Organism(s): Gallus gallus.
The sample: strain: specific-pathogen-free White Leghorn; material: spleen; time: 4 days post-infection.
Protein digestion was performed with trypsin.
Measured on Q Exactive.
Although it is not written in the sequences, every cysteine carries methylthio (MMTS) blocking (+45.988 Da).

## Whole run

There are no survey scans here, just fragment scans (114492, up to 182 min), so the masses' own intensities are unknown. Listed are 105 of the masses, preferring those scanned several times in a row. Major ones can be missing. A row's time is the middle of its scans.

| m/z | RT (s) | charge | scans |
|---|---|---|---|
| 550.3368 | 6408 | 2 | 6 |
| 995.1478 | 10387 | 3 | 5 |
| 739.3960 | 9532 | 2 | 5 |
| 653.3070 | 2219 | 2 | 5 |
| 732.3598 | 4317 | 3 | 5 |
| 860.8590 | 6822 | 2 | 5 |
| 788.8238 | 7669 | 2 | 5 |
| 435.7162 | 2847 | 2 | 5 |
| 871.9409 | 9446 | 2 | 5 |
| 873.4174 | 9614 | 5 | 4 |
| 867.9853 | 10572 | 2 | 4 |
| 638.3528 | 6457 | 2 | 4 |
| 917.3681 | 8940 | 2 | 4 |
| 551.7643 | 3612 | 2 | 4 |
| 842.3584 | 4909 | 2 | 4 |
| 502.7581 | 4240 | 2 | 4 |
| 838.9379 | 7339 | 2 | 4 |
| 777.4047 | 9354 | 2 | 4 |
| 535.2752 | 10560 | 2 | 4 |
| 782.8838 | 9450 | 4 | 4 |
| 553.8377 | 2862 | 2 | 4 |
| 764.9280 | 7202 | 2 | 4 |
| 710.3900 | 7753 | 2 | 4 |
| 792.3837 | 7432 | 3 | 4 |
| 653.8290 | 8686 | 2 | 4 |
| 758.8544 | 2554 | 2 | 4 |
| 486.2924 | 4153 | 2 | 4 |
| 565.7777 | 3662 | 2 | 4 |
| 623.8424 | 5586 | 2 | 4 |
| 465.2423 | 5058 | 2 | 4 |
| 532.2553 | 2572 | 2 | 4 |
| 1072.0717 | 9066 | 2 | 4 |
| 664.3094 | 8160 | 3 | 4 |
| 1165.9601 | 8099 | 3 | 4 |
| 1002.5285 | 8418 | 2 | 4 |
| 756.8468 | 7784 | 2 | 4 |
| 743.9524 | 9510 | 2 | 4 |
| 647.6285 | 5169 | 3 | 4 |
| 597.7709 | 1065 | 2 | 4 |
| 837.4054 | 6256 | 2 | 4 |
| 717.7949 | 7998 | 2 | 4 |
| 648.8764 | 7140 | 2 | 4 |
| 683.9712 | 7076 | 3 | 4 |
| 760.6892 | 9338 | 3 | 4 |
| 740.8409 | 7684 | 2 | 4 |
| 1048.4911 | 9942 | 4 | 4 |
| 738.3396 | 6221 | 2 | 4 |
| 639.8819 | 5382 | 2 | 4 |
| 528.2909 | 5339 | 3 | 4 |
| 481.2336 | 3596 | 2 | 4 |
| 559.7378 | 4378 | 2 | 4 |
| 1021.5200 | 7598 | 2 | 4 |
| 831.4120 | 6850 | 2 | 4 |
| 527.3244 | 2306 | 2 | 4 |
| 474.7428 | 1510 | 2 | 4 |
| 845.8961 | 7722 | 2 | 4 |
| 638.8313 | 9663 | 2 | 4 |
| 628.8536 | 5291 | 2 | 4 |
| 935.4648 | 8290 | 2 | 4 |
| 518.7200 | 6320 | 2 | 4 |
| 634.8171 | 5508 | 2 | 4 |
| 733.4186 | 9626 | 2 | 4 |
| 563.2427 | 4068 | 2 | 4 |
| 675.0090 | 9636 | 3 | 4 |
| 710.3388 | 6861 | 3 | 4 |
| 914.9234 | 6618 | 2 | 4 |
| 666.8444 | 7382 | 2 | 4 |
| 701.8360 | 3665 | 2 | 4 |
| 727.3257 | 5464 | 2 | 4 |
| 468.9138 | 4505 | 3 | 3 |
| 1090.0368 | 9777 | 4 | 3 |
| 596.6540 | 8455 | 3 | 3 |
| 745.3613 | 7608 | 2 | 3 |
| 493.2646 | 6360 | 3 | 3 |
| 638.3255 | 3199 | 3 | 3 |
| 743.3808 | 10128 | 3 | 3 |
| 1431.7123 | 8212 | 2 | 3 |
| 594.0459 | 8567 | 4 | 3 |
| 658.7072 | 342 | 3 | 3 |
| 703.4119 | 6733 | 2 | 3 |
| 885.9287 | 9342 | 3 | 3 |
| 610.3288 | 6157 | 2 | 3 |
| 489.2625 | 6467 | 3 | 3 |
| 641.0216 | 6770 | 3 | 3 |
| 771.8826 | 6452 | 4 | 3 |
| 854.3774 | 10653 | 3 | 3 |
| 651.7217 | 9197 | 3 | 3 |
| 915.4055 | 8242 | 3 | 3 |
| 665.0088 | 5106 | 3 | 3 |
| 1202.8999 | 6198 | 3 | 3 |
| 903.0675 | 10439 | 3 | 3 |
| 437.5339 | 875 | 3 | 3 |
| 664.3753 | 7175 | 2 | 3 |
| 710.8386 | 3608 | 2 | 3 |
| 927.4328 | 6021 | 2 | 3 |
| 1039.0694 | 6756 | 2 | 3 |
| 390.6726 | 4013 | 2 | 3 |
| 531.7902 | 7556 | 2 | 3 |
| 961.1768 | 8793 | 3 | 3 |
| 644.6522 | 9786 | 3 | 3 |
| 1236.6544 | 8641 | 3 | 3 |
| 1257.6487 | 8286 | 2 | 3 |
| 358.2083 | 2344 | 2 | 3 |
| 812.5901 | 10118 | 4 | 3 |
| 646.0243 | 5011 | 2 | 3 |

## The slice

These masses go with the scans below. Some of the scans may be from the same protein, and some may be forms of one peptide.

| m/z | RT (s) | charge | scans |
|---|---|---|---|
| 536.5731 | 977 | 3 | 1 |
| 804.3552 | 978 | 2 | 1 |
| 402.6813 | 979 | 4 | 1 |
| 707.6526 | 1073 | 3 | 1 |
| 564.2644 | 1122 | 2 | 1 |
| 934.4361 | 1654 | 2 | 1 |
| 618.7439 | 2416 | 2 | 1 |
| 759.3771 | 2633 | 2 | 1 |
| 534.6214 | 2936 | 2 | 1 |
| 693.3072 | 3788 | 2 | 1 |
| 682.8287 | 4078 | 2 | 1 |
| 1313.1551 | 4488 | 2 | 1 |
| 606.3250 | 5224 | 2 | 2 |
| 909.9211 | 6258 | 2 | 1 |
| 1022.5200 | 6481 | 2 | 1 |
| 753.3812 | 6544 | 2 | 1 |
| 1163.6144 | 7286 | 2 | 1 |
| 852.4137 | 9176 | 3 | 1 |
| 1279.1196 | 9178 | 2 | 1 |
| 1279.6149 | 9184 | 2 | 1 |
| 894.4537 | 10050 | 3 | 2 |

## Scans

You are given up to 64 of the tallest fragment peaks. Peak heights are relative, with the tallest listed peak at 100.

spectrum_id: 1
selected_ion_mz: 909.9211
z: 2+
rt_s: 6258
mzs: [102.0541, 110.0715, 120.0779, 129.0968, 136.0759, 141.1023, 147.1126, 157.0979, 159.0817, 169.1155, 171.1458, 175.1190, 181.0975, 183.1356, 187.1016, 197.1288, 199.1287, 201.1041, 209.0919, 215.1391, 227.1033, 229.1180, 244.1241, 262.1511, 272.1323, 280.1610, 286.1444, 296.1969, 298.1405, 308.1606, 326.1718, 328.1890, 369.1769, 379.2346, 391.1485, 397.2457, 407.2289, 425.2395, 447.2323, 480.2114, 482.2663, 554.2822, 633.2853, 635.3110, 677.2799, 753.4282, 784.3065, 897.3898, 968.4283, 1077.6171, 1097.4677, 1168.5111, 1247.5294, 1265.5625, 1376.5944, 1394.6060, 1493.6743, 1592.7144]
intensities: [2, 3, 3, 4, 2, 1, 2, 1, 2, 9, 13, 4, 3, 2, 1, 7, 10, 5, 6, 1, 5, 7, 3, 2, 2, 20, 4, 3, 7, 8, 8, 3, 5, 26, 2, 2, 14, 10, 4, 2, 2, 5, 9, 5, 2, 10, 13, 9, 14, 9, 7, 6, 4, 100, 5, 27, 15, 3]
Plausible peptides:
1. EPVVEPAEALCSTGQSR [0.99]
From: Smoothelin (SMTN, A0A8V0ZU10)
Fragment ions:
| m/z | ion |
|---|---|
| 175.1190 | y1 |
| 262.1511 | y2 |
| 447.2323 | y4 |
| 635.3110 | y6 |
| 784.3065 | y7 |
| 897.3898 | y8 |
| 968.4283 | y9 |
| 1097.4677 | y10 |
| 1168.5111 | y11 |
| 1265.5625 | y12 |
| 633.2853 | y12²⁺ |
| 1394.6060 | y13 |
| 1493.6743 | y14 |
| 227.1033 | b2 |
| 326.1718 | b3 |
| 425.2395 | b4 |
| 554.2822 | b5 |
| 1376.5944 | y13-H2O |
| 209.0919 | b2-H2O |
| 308.1606 | b3-H2O |
| 407.2289 | b4-H2O |
| 102.0541 | a1 |
| 397.2457 | a4 |
| 197.1288 | int PV |
| 229.1180 | int VE |
| 296.1969 | int PVV |
| 298.1405 | int EPA |
| 328.1890 | int VVE |
| 369.1769 | int PAEA |

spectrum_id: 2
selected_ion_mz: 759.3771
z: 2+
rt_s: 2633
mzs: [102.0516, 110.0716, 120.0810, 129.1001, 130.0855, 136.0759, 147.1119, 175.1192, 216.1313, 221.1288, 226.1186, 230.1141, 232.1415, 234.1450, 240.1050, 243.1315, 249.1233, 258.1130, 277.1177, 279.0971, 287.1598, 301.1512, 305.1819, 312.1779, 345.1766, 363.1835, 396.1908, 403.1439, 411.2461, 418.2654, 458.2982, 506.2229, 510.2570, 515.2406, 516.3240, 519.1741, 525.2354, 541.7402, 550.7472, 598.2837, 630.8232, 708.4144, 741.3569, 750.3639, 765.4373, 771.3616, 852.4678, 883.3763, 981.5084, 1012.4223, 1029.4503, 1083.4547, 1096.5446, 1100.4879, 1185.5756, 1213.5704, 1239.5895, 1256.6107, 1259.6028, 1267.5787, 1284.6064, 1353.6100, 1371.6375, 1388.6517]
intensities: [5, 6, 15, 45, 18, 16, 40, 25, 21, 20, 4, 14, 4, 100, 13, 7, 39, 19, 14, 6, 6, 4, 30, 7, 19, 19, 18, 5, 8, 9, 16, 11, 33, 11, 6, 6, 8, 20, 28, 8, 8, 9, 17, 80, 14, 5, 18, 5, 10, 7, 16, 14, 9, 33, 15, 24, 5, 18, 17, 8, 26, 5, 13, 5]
Plausible peptides:
1. QELERDEEALASK [0.99]
From: Smoothelin (SMTN, A0A8V0ZU10)
Fragment ions:
| m/z | ion |
|---|---|
| 147.1119 | y1 |
| 234.1450 | y2 |
| 305.1819 | y3 |
| 418.2654 | y4 |
| 630.8232 | y11²⁺ |
| 771.3616 | b6 |
| 1029.4503 | b8 |
| 1100.4879 | b9 |
| 550.7472 | b9²⁺ |
| 1213.5704 | b10 |
| 1284.6064 | b11 |
| 1371.6375 | b12 |
| 130.0855 | y1-NH3 |
| 216.1313 | y2-H2O |
| 883.3763 | b7-NH3 |
| 1012.4223 | b8-NH3 |
| 506.2229 | b8-H2O²⁺ |
| 1083.4547 | b9-NH3 |
| 541.7402 | b9-H2O²⁺ |
| 598.2837 | b10-H2O²⁺ |
| 1267.5787 | b11-NH3 |
| 230.1141 | a2 |
| 1185.5756 | a10 |
| 1256.6107 | a11 |
| 750.3639 | precursor-H2O²⁺ |
| 243.1315 | int EL |

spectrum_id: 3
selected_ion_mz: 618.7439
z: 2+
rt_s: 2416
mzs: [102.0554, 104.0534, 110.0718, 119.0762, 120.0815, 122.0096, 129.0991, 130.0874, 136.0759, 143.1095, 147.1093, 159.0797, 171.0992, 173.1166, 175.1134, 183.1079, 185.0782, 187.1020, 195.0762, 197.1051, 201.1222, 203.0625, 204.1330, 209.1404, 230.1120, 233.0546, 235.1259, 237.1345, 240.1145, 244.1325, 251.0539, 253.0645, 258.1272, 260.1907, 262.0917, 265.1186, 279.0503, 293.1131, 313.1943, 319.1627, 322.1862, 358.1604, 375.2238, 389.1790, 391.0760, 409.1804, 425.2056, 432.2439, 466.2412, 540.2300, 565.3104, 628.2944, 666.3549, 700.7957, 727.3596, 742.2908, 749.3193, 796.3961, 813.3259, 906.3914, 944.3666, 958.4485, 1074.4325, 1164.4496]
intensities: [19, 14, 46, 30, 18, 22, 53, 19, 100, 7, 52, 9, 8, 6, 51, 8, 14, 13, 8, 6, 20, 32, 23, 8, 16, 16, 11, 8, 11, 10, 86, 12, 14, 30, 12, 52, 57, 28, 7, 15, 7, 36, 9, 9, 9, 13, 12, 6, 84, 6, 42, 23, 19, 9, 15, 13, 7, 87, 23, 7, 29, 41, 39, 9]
Plausible peptides:
1. YEMADSDYDK [0.90]
From: Tubulin folding cofactor B (TBCB, A0A8V0Y1J5)
Fragment ions:
| m/z | ion |
|---|---|
| 425.2056 | y3 |
| 540.2300 | y4 |
| 742.2908 | y6 |
| 813.3259 | y7 |
| 944.3666 | y8 |
| 293.1131 | b2 |
| 130.0874 | y1-NH3 |
| 244.1325 | y2-H2O |
| 265.1186 | a2 |
| 102.0554 | E immonium |
| 104.0534 | M immonium |
| 136.0759 | Y immonium |

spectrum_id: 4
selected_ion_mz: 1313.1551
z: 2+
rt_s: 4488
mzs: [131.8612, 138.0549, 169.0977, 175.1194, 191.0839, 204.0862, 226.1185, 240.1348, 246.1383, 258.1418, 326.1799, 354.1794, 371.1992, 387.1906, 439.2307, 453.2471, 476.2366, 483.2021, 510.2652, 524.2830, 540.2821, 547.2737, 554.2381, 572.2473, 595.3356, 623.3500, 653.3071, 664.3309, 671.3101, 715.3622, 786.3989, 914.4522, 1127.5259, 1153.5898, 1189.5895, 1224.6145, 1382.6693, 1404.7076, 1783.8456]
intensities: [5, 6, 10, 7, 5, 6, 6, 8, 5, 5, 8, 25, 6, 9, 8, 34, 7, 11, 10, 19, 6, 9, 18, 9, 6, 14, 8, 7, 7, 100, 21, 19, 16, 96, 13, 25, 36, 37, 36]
Plausible peptides: unassigned

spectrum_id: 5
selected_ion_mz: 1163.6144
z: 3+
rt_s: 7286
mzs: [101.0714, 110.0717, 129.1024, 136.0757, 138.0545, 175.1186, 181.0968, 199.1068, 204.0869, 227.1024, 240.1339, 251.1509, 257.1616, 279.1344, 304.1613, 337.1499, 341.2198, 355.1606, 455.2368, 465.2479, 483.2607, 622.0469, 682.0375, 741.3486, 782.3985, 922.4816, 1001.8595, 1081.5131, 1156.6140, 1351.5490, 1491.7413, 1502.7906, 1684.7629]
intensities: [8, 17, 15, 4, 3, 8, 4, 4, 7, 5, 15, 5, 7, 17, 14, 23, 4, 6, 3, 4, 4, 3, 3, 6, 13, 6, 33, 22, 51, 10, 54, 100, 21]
Plausible peptides:
1. EPQKPPAQASGTLVLLDLHPALEPTAAPQPDER with an M+2 precursor [0.90]
From: Smoothelin (SMTN, A0A8V0ZU10)
Fragment ions:
| m/z | ion |
|---|---|
| 175.1186 | y1 |
| 304.1613 | y2 |
| 741.3486 | y6 |
| 1491.7413 | y14 |
| 1502.7906 | y29²⁺ |
| 227.1024 | b2 |
| 355.1606 | b3 |
| 483.2607 | b4 |
| 337.1499 | b3-H2O |
| 465.2479 | b4-H2O |
| 199.1068 | a2 |
| 240.1339 | int AAP |
| 251.1509 | int LH |
| 257.1616 | int QK |
| 101.0714 | Q immonium |
| 110.0717 | H immonium |

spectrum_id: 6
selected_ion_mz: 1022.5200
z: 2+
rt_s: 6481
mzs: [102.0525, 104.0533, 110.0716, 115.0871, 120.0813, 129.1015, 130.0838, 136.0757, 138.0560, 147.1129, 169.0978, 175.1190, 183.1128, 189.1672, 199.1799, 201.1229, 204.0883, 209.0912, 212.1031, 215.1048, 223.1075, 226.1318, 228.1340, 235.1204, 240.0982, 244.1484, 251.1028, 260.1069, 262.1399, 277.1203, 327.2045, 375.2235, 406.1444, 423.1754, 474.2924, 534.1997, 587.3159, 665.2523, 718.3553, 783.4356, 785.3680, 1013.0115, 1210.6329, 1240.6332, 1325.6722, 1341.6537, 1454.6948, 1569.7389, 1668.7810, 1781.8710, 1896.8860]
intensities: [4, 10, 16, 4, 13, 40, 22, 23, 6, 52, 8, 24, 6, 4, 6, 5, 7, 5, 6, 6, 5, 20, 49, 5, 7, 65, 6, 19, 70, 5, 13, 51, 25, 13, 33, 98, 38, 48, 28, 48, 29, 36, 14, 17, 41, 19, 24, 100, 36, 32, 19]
Plausible peptides:
1. LNVEELNRIEDEDVLDK with an M+1 precursor [0.99]
From: Smoothelin (SMTN, A0A8V0ZU10)
Fragment ions:
| m/z | ion |
|---|---|
| 147.1129 | y1 |
| 262.1399 | y2 |
| 375.2235 | y3 |
| 474.2924 | y4 |
| 718.3553 | y6 |
| 228.1340 | b2 |
| 327.2045 | b3 |
| 1210.6329 | b10 |
| 1325.6722 | b11 |
| 1454.6948 | b12 |
| 1569.7389 | b13 |
| 785.3680 | b13²⁺ |
| 1668.7810 | b14 |
| 1781.8710 | b15 |
| 1896.8860 | b16 |
| 129.1015 | y1-H2O |
| 130.0838 | y1-NH3 |
| 1013.0115 | precursor-H2O²⁺ |

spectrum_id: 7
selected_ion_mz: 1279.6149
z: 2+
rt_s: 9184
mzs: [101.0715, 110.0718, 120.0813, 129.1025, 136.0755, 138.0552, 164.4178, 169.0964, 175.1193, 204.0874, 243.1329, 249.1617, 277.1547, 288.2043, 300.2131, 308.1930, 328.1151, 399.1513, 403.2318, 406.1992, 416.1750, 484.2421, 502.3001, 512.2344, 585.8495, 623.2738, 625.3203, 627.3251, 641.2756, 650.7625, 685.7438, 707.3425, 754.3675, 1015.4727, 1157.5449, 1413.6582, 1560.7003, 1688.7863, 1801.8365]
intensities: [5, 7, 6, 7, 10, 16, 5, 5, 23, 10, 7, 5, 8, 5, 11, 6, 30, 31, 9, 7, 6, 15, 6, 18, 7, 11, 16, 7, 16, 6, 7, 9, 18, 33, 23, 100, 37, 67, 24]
Plausible peptides:
1. LEPDDALLGAFPVSDGCGLHVIDR with an M+3 precursor [0.90]
From: Tubulin folding cofactor B (TBCB, A0A8V0Y1J5)
Fragment ions:
| m/z | ion |
|---|---|
| 175.1193 | y1 |
| 403.2318 | y3 |
| 502.3001 | y4 |
| 1015.4727 | y9 |
| 1413.6582 | y13 |
| 707.3425 | y13²⁺ |
| 1560.7003 | y14 |
| 1688.7863 | y16 |
| 1801.8365 | y17 |
| 243.1329 | b2 |
| 641.2756 | b6 |
| 754.3675 | b7 |
| 623.2738 | b6-H2O |
| 328.1151 | int PDD |
| 399.1513 | int PDDA |
| 512.2344 | int PDDAL |
| 625.3203 | int PDDALL |
| 110.0718 | H immonium |
| 120.0813 | F immonium |

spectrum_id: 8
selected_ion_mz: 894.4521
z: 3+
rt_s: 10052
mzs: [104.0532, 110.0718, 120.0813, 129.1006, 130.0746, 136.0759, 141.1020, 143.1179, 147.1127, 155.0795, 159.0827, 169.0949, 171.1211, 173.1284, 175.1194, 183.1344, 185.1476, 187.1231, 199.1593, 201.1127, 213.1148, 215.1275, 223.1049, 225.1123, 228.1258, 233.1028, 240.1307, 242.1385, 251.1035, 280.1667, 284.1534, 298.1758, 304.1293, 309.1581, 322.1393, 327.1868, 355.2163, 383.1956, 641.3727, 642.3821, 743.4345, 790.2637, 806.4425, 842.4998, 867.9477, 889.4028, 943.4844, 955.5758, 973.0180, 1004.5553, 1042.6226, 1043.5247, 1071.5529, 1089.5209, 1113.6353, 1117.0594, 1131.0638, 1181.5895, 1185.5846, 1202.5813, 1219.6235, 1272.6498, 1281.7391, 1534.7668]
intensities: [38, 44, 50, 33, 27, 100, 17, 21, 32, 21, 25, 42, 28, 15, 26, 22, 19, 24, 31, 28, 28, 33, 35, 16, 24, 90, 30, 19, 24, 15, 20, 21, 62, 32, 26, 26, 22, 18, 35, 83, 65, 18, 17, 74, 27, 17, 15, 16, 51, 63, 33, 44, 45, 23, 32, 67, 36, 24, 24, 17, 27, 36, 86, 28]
Plausible peptides:
1. YSAVDSNPLSLYVMHPFWNTIVK [0.90]
From: Ethanolaminephosphotransferase 1 (RCJMB04_5k4, Q5ZLL3)
Fragment ions:
| m/z | ion |
|---|---|
| 147.1127 | y1 |
| 1004.5553 | y8 |
| 1272.6498 | y10 |
| 1534.7668 | y12 |
| 867.9477 | y14²⁺ |
| 973.0180 | y16²⁺ |
| 1131.0638 | y19²⁺ |
| 251.1035 | b2 |
| 322.1393 | b3 |
| 129.1006 | y1-H2O |
| 304.1293 | b3-H2O |
| 223.1049 | a2 |
| 280.1667 | int PLS-H2O |
| 298.1758 | int PLS |
| 104.0532 | M immonium |
| 110.0718 | H immonium |
| 120.0813 | F immonium |
| 136.0759 | Y immonium |

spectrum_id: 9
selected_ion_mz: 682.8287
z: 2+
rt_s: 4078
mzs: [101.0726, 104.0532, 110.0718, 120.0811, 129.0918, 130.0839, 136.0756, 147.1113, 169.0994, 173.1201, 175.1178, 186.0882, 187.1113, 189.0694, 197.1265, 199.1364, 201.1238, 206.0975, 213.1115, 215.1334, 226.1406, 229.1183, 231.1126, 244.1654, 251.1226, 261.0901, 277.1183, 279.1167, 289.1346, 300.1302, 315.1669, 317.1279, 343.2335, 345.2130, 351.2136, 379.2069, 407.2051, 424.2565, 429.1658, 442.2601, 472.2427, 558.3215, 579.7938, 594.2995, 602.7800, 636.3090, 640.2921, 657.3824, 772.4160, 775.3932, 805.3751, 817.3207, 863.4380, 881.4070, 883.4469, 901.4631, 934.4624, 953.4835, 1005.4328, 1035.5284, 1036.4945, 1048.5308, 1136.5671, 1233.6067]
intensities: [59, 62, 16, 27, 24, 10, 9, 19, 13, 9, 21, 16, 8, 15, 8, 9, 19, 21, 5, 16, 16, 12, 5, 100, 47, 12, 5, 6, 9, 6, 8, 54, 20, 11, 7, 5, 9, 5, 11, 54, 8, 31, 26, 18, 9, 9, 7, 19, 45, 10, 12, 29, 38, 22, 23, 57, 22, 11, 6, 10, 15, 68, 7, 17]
Plausible peptides:
1. MGQFEDVSQVPK [0.99]
From: Tubulin folding cofactor B (TBCB, A0A8V0Y1J5)
Fragment ions:
| m/z | ion |
|---|---|
| 147.1113 | y1 |
| 244.1654 | y2 |
| 343.2335 | y3 |
| 558.3215 | y5 |
| 657.3824 | y6 |
| 772.4160 | y7 |
| 901.4631 | y8 |
| 1048.5308 | y9 |
| 1233.6067 | y11 |
| 189.0694 | b2 |
| 317.1279 | b3 |
| 130.0839 | y1-NH3 |
| 883.4469 | y8-H2O |
| 579.7938 | y10-H2O²⁺ |
| 289.1346 | a3 |
| 186.0882 | int GQ |
| 197.1265 | int VP |
| 277.1183 | int FE |
| 315.1669 | int VSQ |
| 104.0532 | M immonium |
| 120.0811 | F immonium |

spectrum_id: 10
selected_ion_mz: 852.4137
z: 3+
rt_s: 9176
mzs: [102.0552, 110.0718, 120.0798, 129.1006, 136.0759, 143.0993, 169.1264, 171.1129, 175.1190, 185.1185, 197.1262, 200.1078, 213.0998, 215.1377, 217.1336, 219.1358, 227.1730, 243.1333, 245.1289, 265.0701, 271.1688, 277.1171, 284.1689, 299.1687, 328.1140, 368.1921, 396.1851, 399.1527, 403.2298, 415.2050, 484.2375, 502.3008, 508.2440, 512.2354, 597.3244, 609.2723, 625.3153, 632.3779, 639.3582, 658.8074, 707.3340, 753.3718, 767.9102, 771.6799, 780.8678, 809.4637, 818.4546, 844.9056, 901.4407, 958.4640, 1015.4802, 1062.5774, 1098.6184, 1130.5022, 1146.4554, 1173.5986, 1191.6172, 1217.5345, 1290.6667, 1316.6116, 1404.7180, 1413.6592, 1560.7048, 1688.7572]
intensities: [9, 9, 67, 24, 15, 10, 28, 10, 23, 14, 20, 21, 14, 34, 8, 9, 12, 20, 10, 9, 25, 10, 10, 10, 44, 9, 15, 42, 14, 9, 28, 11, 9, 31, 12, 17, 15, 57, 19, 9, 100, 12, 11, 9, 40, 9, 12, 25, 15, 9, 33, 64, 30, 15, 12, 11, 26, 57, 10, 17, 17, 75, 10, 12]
Plausible peptides:
1. LEPDDALLGAFPVSDGCGLHVIDR [0.99]
From: Tubulin folding cofactor B (TBCB, A0A8V0Y1J5)
Fragment ions:
| m/z | ion |
|---|---|
| 175.1190 | y1 |
| 403.2298 | y3 |
| 502.3008 | y4 |
| 639.3582 | y5 |
| 809.4637 | y7 |
| 958.4640 | y8 |
| 1015.4802 | y9 |
| 508.2440 | y9²⁺ |
| 1130.5022 | y10 |
| 1217.5345 | y11 |
| 609.2723 | y11²⁺ |
| 1316.6116 | y12 |
| 658.8074 | y12²⁺ |
| 1413.6592 | y13 |
| 707.3340 | y13²⁺ |
| 780.8678 | y14²⁺ |
| 844.9056 | y16²⁺ |
| 901.4407 | y17²⁺ |
| 243.1333 | b2 |
| 215.1377 | a2 |
| 171.1129 | int LG |
| 197.1262 | int PV |
| 217.1336 | int FP-CO |
| 227.1730 | int LL |
| 245.1289 | int FP |
| 328.1140 | int PDD |
| 399.1527 | int PDDA |
| 512.2354 | int PDDAL |
| 625.3153 | int PDDALL |
| 102.0552 | E immonium |
| 110.0718 | H immonium |
| 120.0798 | F immonium |
Looks chimeric with: AAGVNVEPFWPGLFAK/2 at m/z 851.95, with b4 299.1687, y6 632.3779, y7 818.4546, y9 1062.5774, y10 1191.6172

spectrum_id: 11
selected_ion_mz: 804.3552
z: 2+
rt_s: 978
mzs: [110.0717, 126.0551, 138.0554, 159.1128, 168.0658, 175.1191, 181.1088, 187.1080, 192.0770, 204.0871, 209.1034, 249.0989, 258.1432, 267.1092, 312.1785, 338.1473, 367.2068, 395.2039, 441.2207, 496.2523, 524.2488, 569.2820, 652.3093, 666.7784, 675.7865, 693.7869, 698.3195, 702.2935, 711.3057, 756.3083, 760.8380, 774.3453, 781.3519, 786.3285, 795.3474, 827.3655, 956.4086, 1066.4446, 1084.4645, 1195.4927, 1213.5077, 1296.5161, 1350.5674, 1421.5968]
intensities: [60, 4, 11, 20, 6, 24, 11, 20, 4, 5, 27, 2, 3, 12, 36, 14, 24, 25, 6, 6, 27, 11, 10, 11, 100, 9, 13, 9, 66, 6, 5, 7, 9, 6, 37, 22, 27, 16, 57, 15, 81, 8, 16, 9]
Plausible peptides:
1. SVAHEQEEEQEHR [0.99]
From: Smoothelin (SMTN, A0A8V0ZU10)
Fragment ions:
| m/z | ion |
|---|---|
| 175.1191 | y1 |
| 312.1785 | y2 |
| 441.2207 | y3 |
| 569.2820 | y4 |
| 698.3195 | y5 |
| 827.3655 | y6 |
| 956.4086 | y7 |
| 1084.4645 | y8 |
| 1213.5077 | y9 |
| 1350.5674 | y10 |
| 675.7865 | y10²⁺ |
| 1421.5968 | y11 |
| 711.3057 | y11²⁺ |
| 760.8380 | y12²⁺ |
| 187.1080 | b2 |
| 258.1432 | b3 |
| 395.2039 | b4 |
| 524.2488 | b5 |
| 652.3093 | b6 |
| 781.3519 | b7 |
| 1195.4927 | y9-H2O |
| 666.7784 | y10-H2O²⁺ |
| 702.2935 | y11-H2O²⁺ |
| 159.1128 | a2 |
| 367.2068 | a4 |
| 496.2523 | a5 |
| 795.3474 | precursor-H2O²⁺ |
| 181.1088 | int AH-CO |
| 209.1034 | int AH |
| 249.0989 | int HE-H2O |
| 267.1092 | int HE |
| 338.1473 | int AHE |
| 110.0717 | H immonium |

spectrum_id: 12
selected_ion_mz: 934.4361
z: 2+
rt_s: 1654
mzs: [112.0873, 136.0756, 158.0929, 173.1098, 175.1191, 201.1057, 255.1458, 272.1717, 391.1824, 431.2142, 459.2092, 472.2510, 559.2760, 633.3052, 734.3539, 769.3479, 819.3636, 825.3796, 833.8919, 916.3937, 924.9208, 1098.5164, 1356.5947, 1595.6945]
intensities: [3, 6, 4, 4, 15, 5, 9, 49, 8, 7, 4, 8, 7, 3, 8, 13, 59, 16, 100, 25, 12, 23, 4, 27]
Plausible peptides:
1. AEPGREEPGSAAGGEAEPR with an M+1 precursor [0.90]
From: Matrix remodeling associated 7 (MXRA7, A0A8V1AJW6)
Fragment ions:
| m/z | ion |
|---|---|
| 175.1191 | y1 |
| 272.1717 | y2 |
| 472.2510 | y4 |
| 1098.5164 | y12 |
| 1356.5947 | y14 |
| 833.8919 | y17²⁺ |
| 769.3479 | b7 |
| 1595.6945 | b17 |
| 158.0929 | y1-NH3 |
| 255.1458 | y2-NH3 |
| 825.3796 | y17-NH3²⁺ |
| 924.9208 | precursor-H2O²⁺ |
| 112.0873 | R-NH3 immonium |

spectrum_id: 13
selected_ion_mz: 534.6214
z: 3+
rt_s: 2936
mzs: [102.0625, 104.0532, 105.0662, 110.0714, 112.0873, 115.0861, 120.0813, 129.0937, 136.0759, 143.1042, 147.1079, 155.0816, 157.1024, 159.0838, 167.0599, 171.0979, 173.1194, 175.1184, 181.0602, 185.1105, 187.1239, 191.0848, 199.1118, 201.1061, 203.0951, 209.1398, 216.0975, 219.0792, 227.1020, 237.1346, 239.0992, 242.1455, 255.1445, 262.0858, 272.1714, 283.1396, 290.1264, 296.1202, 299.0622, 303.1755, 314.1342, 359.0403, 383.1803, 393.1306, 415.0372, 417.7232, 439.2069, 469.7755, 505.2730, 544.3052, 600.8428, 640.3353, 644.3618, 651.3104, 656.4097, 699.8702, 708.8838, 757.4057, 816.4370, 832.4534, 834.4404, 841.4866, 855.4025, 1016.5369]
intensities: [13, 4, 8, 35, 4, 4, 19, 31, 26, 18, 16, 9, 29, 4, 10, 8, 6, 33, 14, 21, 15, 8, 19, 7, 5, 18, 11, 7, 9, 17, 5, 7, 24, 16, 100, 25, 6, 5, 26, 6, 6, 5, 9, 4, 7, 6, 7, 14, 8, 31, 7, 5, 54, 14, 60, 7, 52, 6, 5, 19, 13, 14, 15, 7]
Plausible peptides:
1. SPESIPRPPPAAEPR with an M+1 precursor [0.99]
From: Matrix remodeling associated 7 (MXRA7, A0A8V1AJW6)
Fragment ions:
| m/z | ion |
|---|---|
| 175.1184 | y1 |
| 272.1714 | y2 |
| 640.3353 | y6 |
| 834.4404 | y8 |
| 417.7232 | y8²⁺ |
| 544.3052 | y10²⁺ |
| 600.8428 | y11²⁺ |
| 644.3618 | y12²⁺ |
| 708.8838 | y13²⁺ |
| 757.4057 | y14²⁺ |
| 505.2730 | y14³⁺ |
| 314.1342 | b3 |
| 255.1445 | y2-NH3 |
| 816.4370 | y8-H2O |
| 699.8702 | y13-H2O²⁺ |
| 296.1202 | b3-H2O |
| 112.0873 | R-NH3 immonium |

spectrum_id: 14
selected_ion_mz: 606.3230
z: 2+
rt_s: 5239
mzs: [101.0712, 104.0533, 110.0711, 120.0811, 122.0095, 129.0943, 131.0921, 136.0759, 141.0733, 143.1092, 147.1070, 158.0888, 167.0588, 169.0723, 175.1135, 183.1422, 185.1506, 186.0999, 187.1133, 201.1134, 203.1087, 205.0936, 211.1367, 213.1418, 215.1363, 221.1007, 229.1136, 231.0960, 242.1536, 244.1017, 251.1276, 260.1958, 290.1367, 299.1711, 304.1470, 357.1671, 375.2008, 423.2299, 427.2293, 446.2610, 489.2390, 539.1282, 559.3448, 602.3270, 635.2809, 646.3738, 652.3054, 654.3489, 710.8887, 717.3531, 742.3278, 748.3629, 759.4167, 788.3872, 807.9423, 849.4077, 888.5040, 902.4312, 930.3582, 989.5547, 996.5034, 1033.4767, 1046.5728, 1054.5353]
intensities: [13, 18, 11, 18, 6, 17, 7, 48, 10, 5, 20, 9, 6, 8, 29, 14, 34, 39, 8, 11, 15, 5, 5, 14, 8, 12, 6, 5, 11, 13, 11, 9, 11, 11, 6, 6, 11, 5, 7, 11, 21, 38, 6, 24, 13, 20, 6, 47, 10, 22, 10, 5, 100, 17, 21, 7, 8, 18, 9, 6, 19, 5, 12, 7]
Plausible peptides:
1. YGTELSIGELK with an M+2 precursor [0.90]
From: Tubulin folding cofactor B (TBCB, A0A8V0Y1J5)
Fragment ions:
| m/z | ion |
|---|---|
| 260.1958 | y2 |
| 446.2610 | y4 |
| 559.3448 | y5 |
| 646.3738 | y6 |
| 888.5040 | y8 |
| 989.5547 | y9 |
| 1046.5728 | y10 |
| 136.0759 | Y immonium |

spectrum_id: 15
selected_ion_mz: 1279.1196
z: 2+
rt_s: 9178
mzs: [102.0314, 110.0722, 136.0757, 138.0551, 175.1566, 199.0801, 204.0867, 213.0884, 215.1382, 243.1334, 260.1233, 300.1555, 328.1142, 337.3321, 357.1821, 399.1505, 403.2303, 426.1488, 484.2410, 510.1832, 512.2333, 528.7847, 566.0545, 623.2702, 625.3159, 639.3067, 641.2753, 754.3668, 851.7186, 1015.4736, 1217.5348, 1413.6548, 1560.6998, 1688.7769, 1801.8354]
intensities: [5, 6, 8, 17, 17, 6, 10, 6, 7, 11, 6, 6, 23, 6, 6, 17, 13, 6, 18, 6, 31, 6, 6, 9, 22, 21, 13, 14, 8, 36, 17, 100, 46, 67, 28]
Plausible peptides:
1. LEPDDALLGAFPVSDGCGLHVIDR with an M+2 precursor [0.90]
From: Tubulin folding cofactor B (TBCB, A0A8V0Y1J5)
Fragment ions:
| m/z | ion |
|---|---|
| 403.2303 | y3 |
| 1015.4736 | y9 |
| 1217.5348 | y11 |
| 1413.6548 | y13 |
| 1560.6998 | y14 |
| 1688.7769 | y16 |
| 243.1334 | b2 |
| 641.2753 | b6 |
| 754.3668 | b7 |
| 623.2702 | b6-H2O |
| 215.1382 | a2 |
| 300.1555 | int DAL |
| 328.1142 | int PDD |
| 399.1505 | int PDDA |
| 512.2333 | int PDDAL |
| 625.3159 | int PDDALL |
| 110.0722 | H immonium |

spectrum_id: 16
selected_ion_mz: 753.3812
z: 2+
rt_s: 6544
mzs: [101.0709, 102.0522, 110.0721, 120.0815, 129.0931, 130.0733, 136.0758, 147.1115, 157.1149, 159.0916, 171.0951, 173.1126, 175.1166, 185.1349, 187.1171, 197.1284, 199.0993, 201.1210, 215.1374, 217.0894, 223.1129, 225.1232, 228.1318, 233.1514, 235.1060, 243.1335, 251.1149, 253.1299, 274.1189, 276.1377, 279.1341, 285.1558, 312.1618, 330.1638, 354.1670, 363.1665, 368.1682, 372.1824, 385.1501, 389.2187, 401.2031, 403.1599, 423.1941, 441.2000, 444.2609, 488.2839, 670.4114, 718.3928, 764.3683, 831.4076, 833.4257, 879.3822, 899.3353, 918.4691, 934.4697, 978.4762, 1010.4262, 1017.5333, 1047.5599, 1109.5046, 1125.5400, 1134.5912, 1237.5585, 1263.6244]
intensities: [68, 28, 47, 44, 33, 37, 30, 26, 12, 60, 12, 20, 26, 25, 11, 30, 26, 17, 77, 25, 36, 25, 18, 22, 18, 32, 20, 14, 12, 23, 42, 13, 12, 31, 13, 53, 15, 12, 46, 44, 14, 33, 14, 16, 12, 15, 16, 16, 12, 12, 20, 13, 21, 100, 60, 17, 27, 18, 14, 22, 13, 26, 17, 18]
Plausible peptides:
1. ELESITDVEELTK [0.99]
From: Smoothelin (SMTN, A0A8V0ZU10)
Fragment ions:
| m/z | ion |
|---|---|
| 147.1115 | y1 |
| 718.3928 | y6 |
| 833.4257 | y7 |
| 934.4697 | y8 |
| 1047.5599 | y9 |
| 1134.5912 | y10 |
| 1263.6244 | y11 |
| 243.1335 | b2 |
| 372.1824 | b3 |
| 225.1232 | b2-H2O |
| 354.1670 | b3-H2O |
| 441.2000 | b4-H2O |
| 215.1374 | a2 |
| 330.1638 | int LES |

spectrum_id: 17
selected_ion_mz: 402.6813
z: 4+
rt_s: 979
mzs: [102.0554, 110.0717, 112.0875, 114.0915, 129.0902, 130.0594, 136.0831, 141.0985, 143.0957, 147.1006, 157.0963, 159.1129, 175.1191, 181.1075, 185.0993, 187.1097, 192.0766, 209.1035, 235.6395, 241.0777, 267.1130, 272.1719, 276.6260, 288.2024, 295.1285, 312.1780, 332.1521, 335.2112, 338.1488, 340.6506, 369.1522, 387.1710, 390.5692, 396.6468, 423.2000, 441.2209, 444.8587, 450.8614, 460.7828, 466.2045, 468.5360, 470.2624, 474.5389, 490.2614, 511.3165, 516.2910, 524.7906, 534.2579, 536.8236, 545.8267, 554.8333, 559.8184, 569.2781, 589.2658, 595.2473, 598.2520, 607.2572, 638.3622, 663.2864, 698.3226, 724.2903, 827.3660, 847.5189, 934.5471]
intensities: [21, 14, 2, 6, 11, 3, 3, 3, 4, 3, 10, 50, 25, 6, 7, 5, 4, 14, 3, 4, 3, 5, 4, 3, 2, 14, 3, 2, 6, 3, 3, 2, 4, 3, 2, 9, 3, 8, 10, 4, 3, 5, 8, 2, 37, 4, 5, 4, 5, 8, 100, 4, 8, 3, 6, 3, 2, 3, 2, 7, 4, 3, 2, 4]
Same neutral mass as scan 11, at another charge and at about the same time. Recurring here: that scan's b2, y1, y2, y3, y4, y5 and y6.
Plausible peptides:
1. SVAHEQEEEQEHR [0.99]
From: Smoothelin (SMTN, A0A8V0ZU10)
Fragment ions:
| m/z | ion |
|---|---|
| 175.1191 | y1 |
| 312.1780 | y2 |
| 441.2209 | y3 |
| 569.2781 | y4 |
| 698.3226 | y5 |
| 827.3660 | y6 |
| 607.2572 | y9²⁺ |
| 450.8614 | y10³⁺ |
| 474.5389 | y11³⁺ |
| 187.1097 | b2 |
| 598.2520 | y9-H2O²⁺ |
| 159.1129 | a2 |
| 338.1488 | int AHE |
| 466.2045 | int AHEQ |
| 102.0554 | E immonium |
| 110.0717 | H immonium |
| 112.0875 | R-NH3 immonium |

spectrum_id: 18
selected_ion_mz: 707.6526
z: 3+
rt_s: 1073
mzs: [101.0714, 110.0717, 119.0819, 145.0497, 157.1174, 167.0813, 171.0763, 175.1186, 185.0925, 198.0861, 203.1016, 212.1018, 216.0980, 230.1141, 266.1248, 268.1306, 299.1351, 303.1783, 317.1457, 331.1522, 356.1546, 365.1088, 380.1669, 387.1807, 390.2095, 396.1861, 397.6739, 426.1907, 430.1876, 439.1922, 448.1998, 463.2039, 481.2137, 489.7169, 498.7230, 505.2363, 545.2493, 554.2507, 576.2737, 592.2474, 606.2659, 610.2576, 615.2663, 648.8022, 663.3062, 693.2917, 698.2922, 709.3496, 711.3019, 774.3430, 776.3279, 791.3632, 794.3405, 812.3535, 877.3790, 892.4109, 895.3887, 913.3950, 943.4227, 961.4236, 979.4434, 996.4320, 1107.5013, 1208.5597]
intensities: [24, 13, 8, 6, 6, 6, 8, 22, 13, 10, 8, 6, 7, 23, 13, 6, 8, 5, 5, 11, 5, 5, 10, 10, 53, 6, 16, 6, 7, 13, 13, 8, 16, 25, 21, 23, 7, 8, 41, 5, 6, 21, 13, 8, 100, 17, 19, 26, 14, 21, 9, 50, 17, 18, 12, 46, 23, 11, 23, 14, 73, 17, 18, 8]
Plausible peptides:
1. AGHNTETTTTQSTQSADGSAR [0.99]
From: Smoothelin (SMTN, A0A8V0ZU10)
Fragment ions:
| m/z | ion |
|---|---|
| 175.1186 | y1 |
| 390.2095 | y4 |
| 505.2363 | y5 |
| 576.2737 | y6 |
| 663.3062 | y7 |
| 791.3632 | y8 |
| 396.1861 | y8²⁺ |
| 892.4109 | y9 |
| 979.4434 | y10 |
| 1107.5013 | y11 |
| 554.2507 | y11²⁺ |
| 1208.5597 | y12 |
| 266.1248 | b3 |
| 380.1669 | b4 |
| 481.2137 | b5 |
| 610.2576 | b6 |
| 711.3019 | b7 |
| 356.1546 | b7²⁺ |
| 812.3535 | b8 |
| 913.3950 | b9 |
| 615.2663 | b12²⁺ |
| 774.3430 | y8-NH3 |
| 387.1807 | y8-H2O²⁺ |
| 961.4236 | y10-H2O |
| 545.2493 | y11-H2O²⁺ |
| 463.2039 | b5-H2O |
| 592.2474 | b6-H2O |
| 693.2917 | b7-H2O |
| 794.3405 | b8-H2O |
| 397.6739 | b8-H2O²⁺ |
| 895.3887 | b9-H2O |
| 448.1998 | b9-H2O²⁺ |
| 996.4320 | b10-H2O |
| 498.7230 | b10-H2O²⁺ |
| 606.2659 | b12-H2O²⁺ |
| 101.0714 | a2 |
| 185.0925 | int TT-H2O |
| 198.0861 | int NT-H2O |
| 203.1016 | int TT |
| 212.1018 | int TQ-H2O |
| 216.0980 | int NT |
| 230.1141 | int TQ |
| 299.1351 | int TQS-H2O |
| 317.1457 | int TQS |
| 110.0717 | H immonium |

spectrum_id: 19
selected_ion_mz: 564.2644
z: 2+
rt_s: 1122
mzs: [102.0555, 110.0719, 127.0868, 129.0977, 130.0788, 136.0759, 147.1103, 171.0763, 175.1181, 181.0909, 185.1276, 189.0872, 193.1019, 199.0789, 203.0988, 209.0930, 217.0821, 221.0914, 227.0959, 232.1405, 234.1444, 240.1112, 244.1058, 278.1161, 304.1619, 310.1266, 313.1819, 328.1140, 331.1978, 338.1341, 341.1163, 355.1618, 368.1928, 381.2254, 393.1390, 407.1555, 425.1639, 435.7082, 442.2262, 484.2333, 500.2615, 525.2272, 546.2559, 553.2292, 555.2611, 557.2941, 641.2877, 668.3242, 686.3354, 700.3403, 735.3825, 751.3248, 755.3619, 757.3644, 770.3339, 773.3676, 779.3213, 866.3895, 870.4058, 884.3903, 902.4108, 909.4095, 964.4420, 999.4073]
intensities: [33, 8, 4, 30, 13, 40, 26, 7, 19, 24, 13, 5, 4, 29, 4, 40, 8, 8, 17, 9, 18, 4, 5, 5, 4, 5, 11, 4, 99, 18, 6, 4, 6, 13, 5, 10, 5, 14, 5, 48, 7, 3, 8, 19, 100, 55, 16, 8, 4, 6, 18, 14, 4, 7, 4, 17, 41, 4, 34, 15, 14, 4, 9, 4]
Plausible peptides:
1. QPESEPEPSK [0.99]
From: Matrix remodeling associated 7 (MXRA7, A0A8V1AJW6)
Fragment ions:
| m/z | ion |
|---|---|
| 147.1103 | y1 |
| 234.1444 | y2 |
| 331.1978 | y3 |
| 557.2941 | y5 |
| 686.3354 | y6 |
| 773.3676 | y7 |
| 902.4108 | y8 |
| 355.1618 | b3 |
| 442.2262 | y4-H2O |
| 668.3242 | y6-H2O |
| 755.3619 | y7-H2O |
| 209.0930 | b2-NH3 |
| 338.1341 | b3-NH3 |
| 425.1639 | b4-NH3 |
| 553.2292 | b5-H2O |
| 779.3213 | b7-H2O |
| 555.2611 | precursor-H2O²⁺ |
| 189.0872 | int ES-CO |
| 217.0821 | int ES |
| 102.0555 | E immonium |

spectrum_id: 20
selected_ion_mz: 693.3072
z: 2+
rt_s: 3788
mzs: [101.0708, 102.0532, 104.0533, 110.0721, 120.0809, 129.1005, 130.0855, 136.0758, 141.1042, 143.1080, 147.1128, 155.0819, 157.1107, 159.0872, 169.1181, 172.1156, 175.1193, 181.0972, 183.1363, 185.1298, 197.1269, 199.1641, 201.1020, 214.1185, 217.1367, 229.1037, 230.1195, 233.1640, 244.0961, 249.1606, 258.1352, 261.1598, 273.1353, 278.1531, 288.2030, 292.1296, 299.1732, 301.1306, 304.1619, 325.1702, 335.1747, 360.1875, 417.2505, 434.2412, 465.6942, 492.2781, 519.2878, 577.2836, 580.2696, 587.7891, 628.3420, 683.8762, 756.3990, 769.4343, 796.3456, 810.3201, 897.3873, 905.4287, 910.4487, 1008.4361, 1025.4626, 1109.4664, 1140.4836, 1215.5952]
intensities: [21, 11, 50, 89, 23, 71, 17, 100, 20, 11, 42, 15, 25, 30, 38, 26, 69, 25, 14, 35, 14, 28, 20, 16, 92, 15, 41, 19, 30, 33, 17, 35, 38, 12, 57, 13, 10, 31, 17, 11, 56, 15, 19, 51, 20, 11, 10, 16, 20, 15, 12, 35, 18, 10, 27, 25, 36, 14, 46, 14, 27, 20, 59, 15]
Plausible peptides:
1. MLDQTTDFEER with an M+1 precursor [0.99]
From: Smoothelin (SMTN, A0A8V0ZU10)
Fragment ions:
| m/z | ion |
|---|---|
| 175.1193 | y1 |
| 304.1619 | y2 |
| 580.2696 | y4 |
| 796.3456 | y6 |
| 897.3873 | y7 |
| 1025.4626 | y8 |
| 1140.4836 | y9 |
| 1008.4361 | y8-NH3 |
| 217.1367 | a2 |
| 101.0708 | Q immonium |
| 104.0533 | M immonium |
| 120.0809 | F immonium |

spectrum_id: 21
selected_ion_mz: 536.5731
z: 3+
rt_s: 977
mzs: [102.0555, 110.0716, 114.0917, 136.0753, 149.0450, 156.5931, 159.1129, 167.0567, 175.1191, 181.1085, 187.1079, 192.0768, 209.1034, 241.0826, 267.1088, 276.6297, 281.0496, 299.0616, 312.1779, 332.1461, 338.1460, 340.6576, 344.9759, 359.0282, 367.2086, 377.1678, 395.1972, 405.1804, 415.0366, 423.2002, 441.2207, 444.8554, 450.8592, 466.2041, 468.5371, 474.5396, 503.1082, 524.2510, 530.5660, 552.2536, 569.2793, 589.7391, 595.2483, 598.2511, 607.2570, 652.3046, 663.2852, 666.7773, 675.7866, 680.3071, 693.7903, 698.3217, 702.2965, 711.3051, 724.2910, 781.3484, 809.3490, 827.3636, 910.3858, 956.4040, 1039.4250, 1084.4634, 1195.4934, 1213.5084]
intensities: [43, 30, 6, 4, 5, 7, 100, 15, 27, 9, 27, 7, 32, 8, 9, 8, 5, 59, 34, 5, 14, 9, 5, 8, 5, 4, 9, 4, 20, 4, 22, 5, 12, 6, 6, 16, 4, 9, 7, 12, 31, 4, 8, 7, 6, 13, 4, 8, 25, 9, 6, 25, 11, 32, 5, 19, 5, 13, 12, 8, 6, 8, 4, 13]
The same neutral mass as scan 17, at another charge and at about the same time. Recurring here: scan 17's y2, y3, y4, y5, y6, y9²⁺, y10³⁺ and y11³⁺.
Plausible peptides:
1. SVAHEQEEEQEHR [0.99]
From: Smoothelin (SMTN, A0A8V0ZU10)
Fragment ions:
| m/z | ion |
|---|---|
| 175.1191 | y1 |
| 312.1779 | y2 |
| 156.5931 | y2²⁺ |
| 441.2207 | y3 |
| 569.2793 | y4 |
| 698.3217 | y5 |
| 827.3636 | y6 |
| 956.4040 | y7 |
| 1084.4634 | y8 |
| 1213.5084 | y9 |
| 607.2570 | y9²⁺ |
| 675.7866 | y10²⁺ |
| 450.8592 | y10³⁺ |
| 711.3051 | y11²⁺ |
| 474.5396 | y11³⁺ |
| 187.1079 | b2 |
| 524.2510 | b5 |
| 652.3046 | b6 |
| 781.3484 | b7 |
| 910.3858 | b8 |
| 1039.4250 | b9 |
| 552.2536 | y4-NH3 |
| 276.6297 | y4-NH3²⁺ |
| 680.3071 | y5-H2O |
| 340.6576 | y5-H2O²⁺ |
| 809.3490 | y6-H2O |
| 405.1804 | y6-H2O²⁺ |
| 1195.4934 | y9-H2O |
| 598.2511 | y9-H2O²⁺ |
| 666.7773 | y10-H2O²⁺ |
| 702.2965 | y11-H2O²⁺ |
| 159.1129 | a2 |
| 530.5660 | precursor-H2O³⁺ |
| 181.1085 | int AH-CO |
| 209.1034 | int AH |
| 267.1088 | int HE |
| 338.1460 | int AHE |
| 466.2041 | int AHEQ |
| 102.0555 | E immonium |
| 110.0716 | H immonium |

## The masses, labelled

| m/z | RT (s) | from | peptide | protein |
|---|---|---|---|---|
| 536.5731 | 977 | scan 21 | SVAHEQEEEQEHR | SMTN |
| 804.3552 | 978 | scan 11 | SVAHEQEEEQEHR | SMTN |
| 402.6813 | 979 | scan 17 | SVAHEQEEEQEHR | SMTN |
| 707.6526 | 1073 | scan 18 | AGHNTETTTTQSTQSADGSAR | SMTN |
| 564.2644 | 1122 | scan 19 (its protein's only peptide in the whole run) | QPESEPEPSK | MXRA7 (rests on one peptide) |
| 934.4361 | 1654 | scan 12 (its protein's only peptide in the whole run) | AEPGREEPGSAAGGEAEPR with an M+1 precursor | MXRA7 (rests on one peptide) |
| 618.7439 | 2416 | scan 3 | YEMADSDYDK | TBCB |
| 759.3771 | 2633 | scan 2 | QELERDEEALASK | SMTN |
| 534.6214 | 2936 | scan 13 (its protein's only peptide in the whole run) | SPESIPRPPPAAEPR with an M+1 precursor | MXRA7 (rests on one peptide) |
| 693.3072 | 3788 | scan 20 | MLDQTTDFEER with an M+1 precursor | SMTN |
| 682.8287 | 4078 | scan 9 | MGQFEDVSQVPK | TBCB |
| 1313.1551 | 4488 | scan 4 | unassigned | - |
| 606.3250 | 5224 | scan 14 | YGTELSIGELK with an M+2 precursor | TBCB |
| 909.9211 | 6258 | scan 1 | EPVVEPAEALCSTGQSR | SMTN |
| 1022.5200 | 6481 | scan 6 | LNVEELNRIEDEDVLDK with an M+1 precursor | SMTN |
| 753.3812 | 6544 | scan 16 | ELESITDVEELTK | SMTN |
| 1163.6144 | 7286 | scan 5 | EPQKPPAQASGTLVLLDLHPALEPTAAPQPDER with an M+2 precursor | SMTN |
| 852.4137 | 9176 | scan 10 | LEPDDALLGAFPVSDGCGLHVIDR | TBCB |
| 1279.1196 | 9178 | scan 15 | LEPDDALLGAFPVSDGCGLHVIDR with an M+2 precursor | TBCB |
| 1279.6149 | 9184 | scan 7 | LEPDDALLGAFPVSDGCGLHVIDR with an M+3 precursor | TBCB |
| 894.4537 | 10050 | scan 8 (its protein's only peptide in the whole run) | YSAVDSNPLSLYVMHPFWNTIVK | Ethanolaminephosphotransferase 1 (Q5ZLL3) (rests on one peptide) |

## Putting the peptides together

- Scans 1, 2, 5, 6, 11, 16, 17, 18, 20 and 21: 8 peptides of Smoothelin (SMTN, A0A8V0ZU10). These scans cover residues 40-52, 89-101, 229-241, 255-287, 318-334, 609-636 and 674-694 of its 946 residues.
- Scans 3, 7, 9, 10, 14 and 15: 4 peptides of Tubulin folding cofactor B (TBCB, A0A8V0Y1J5). These scans cover residues 39-49, 78-101 and 106-127 of its 221 residues.
- Scans 12, 13 and 19: 3 peptides of Matrix remodeling associated 7 (MXRA7, A0A8V1AJW6). These scans cover residues 41-69 and 125-139 of its 251 residues.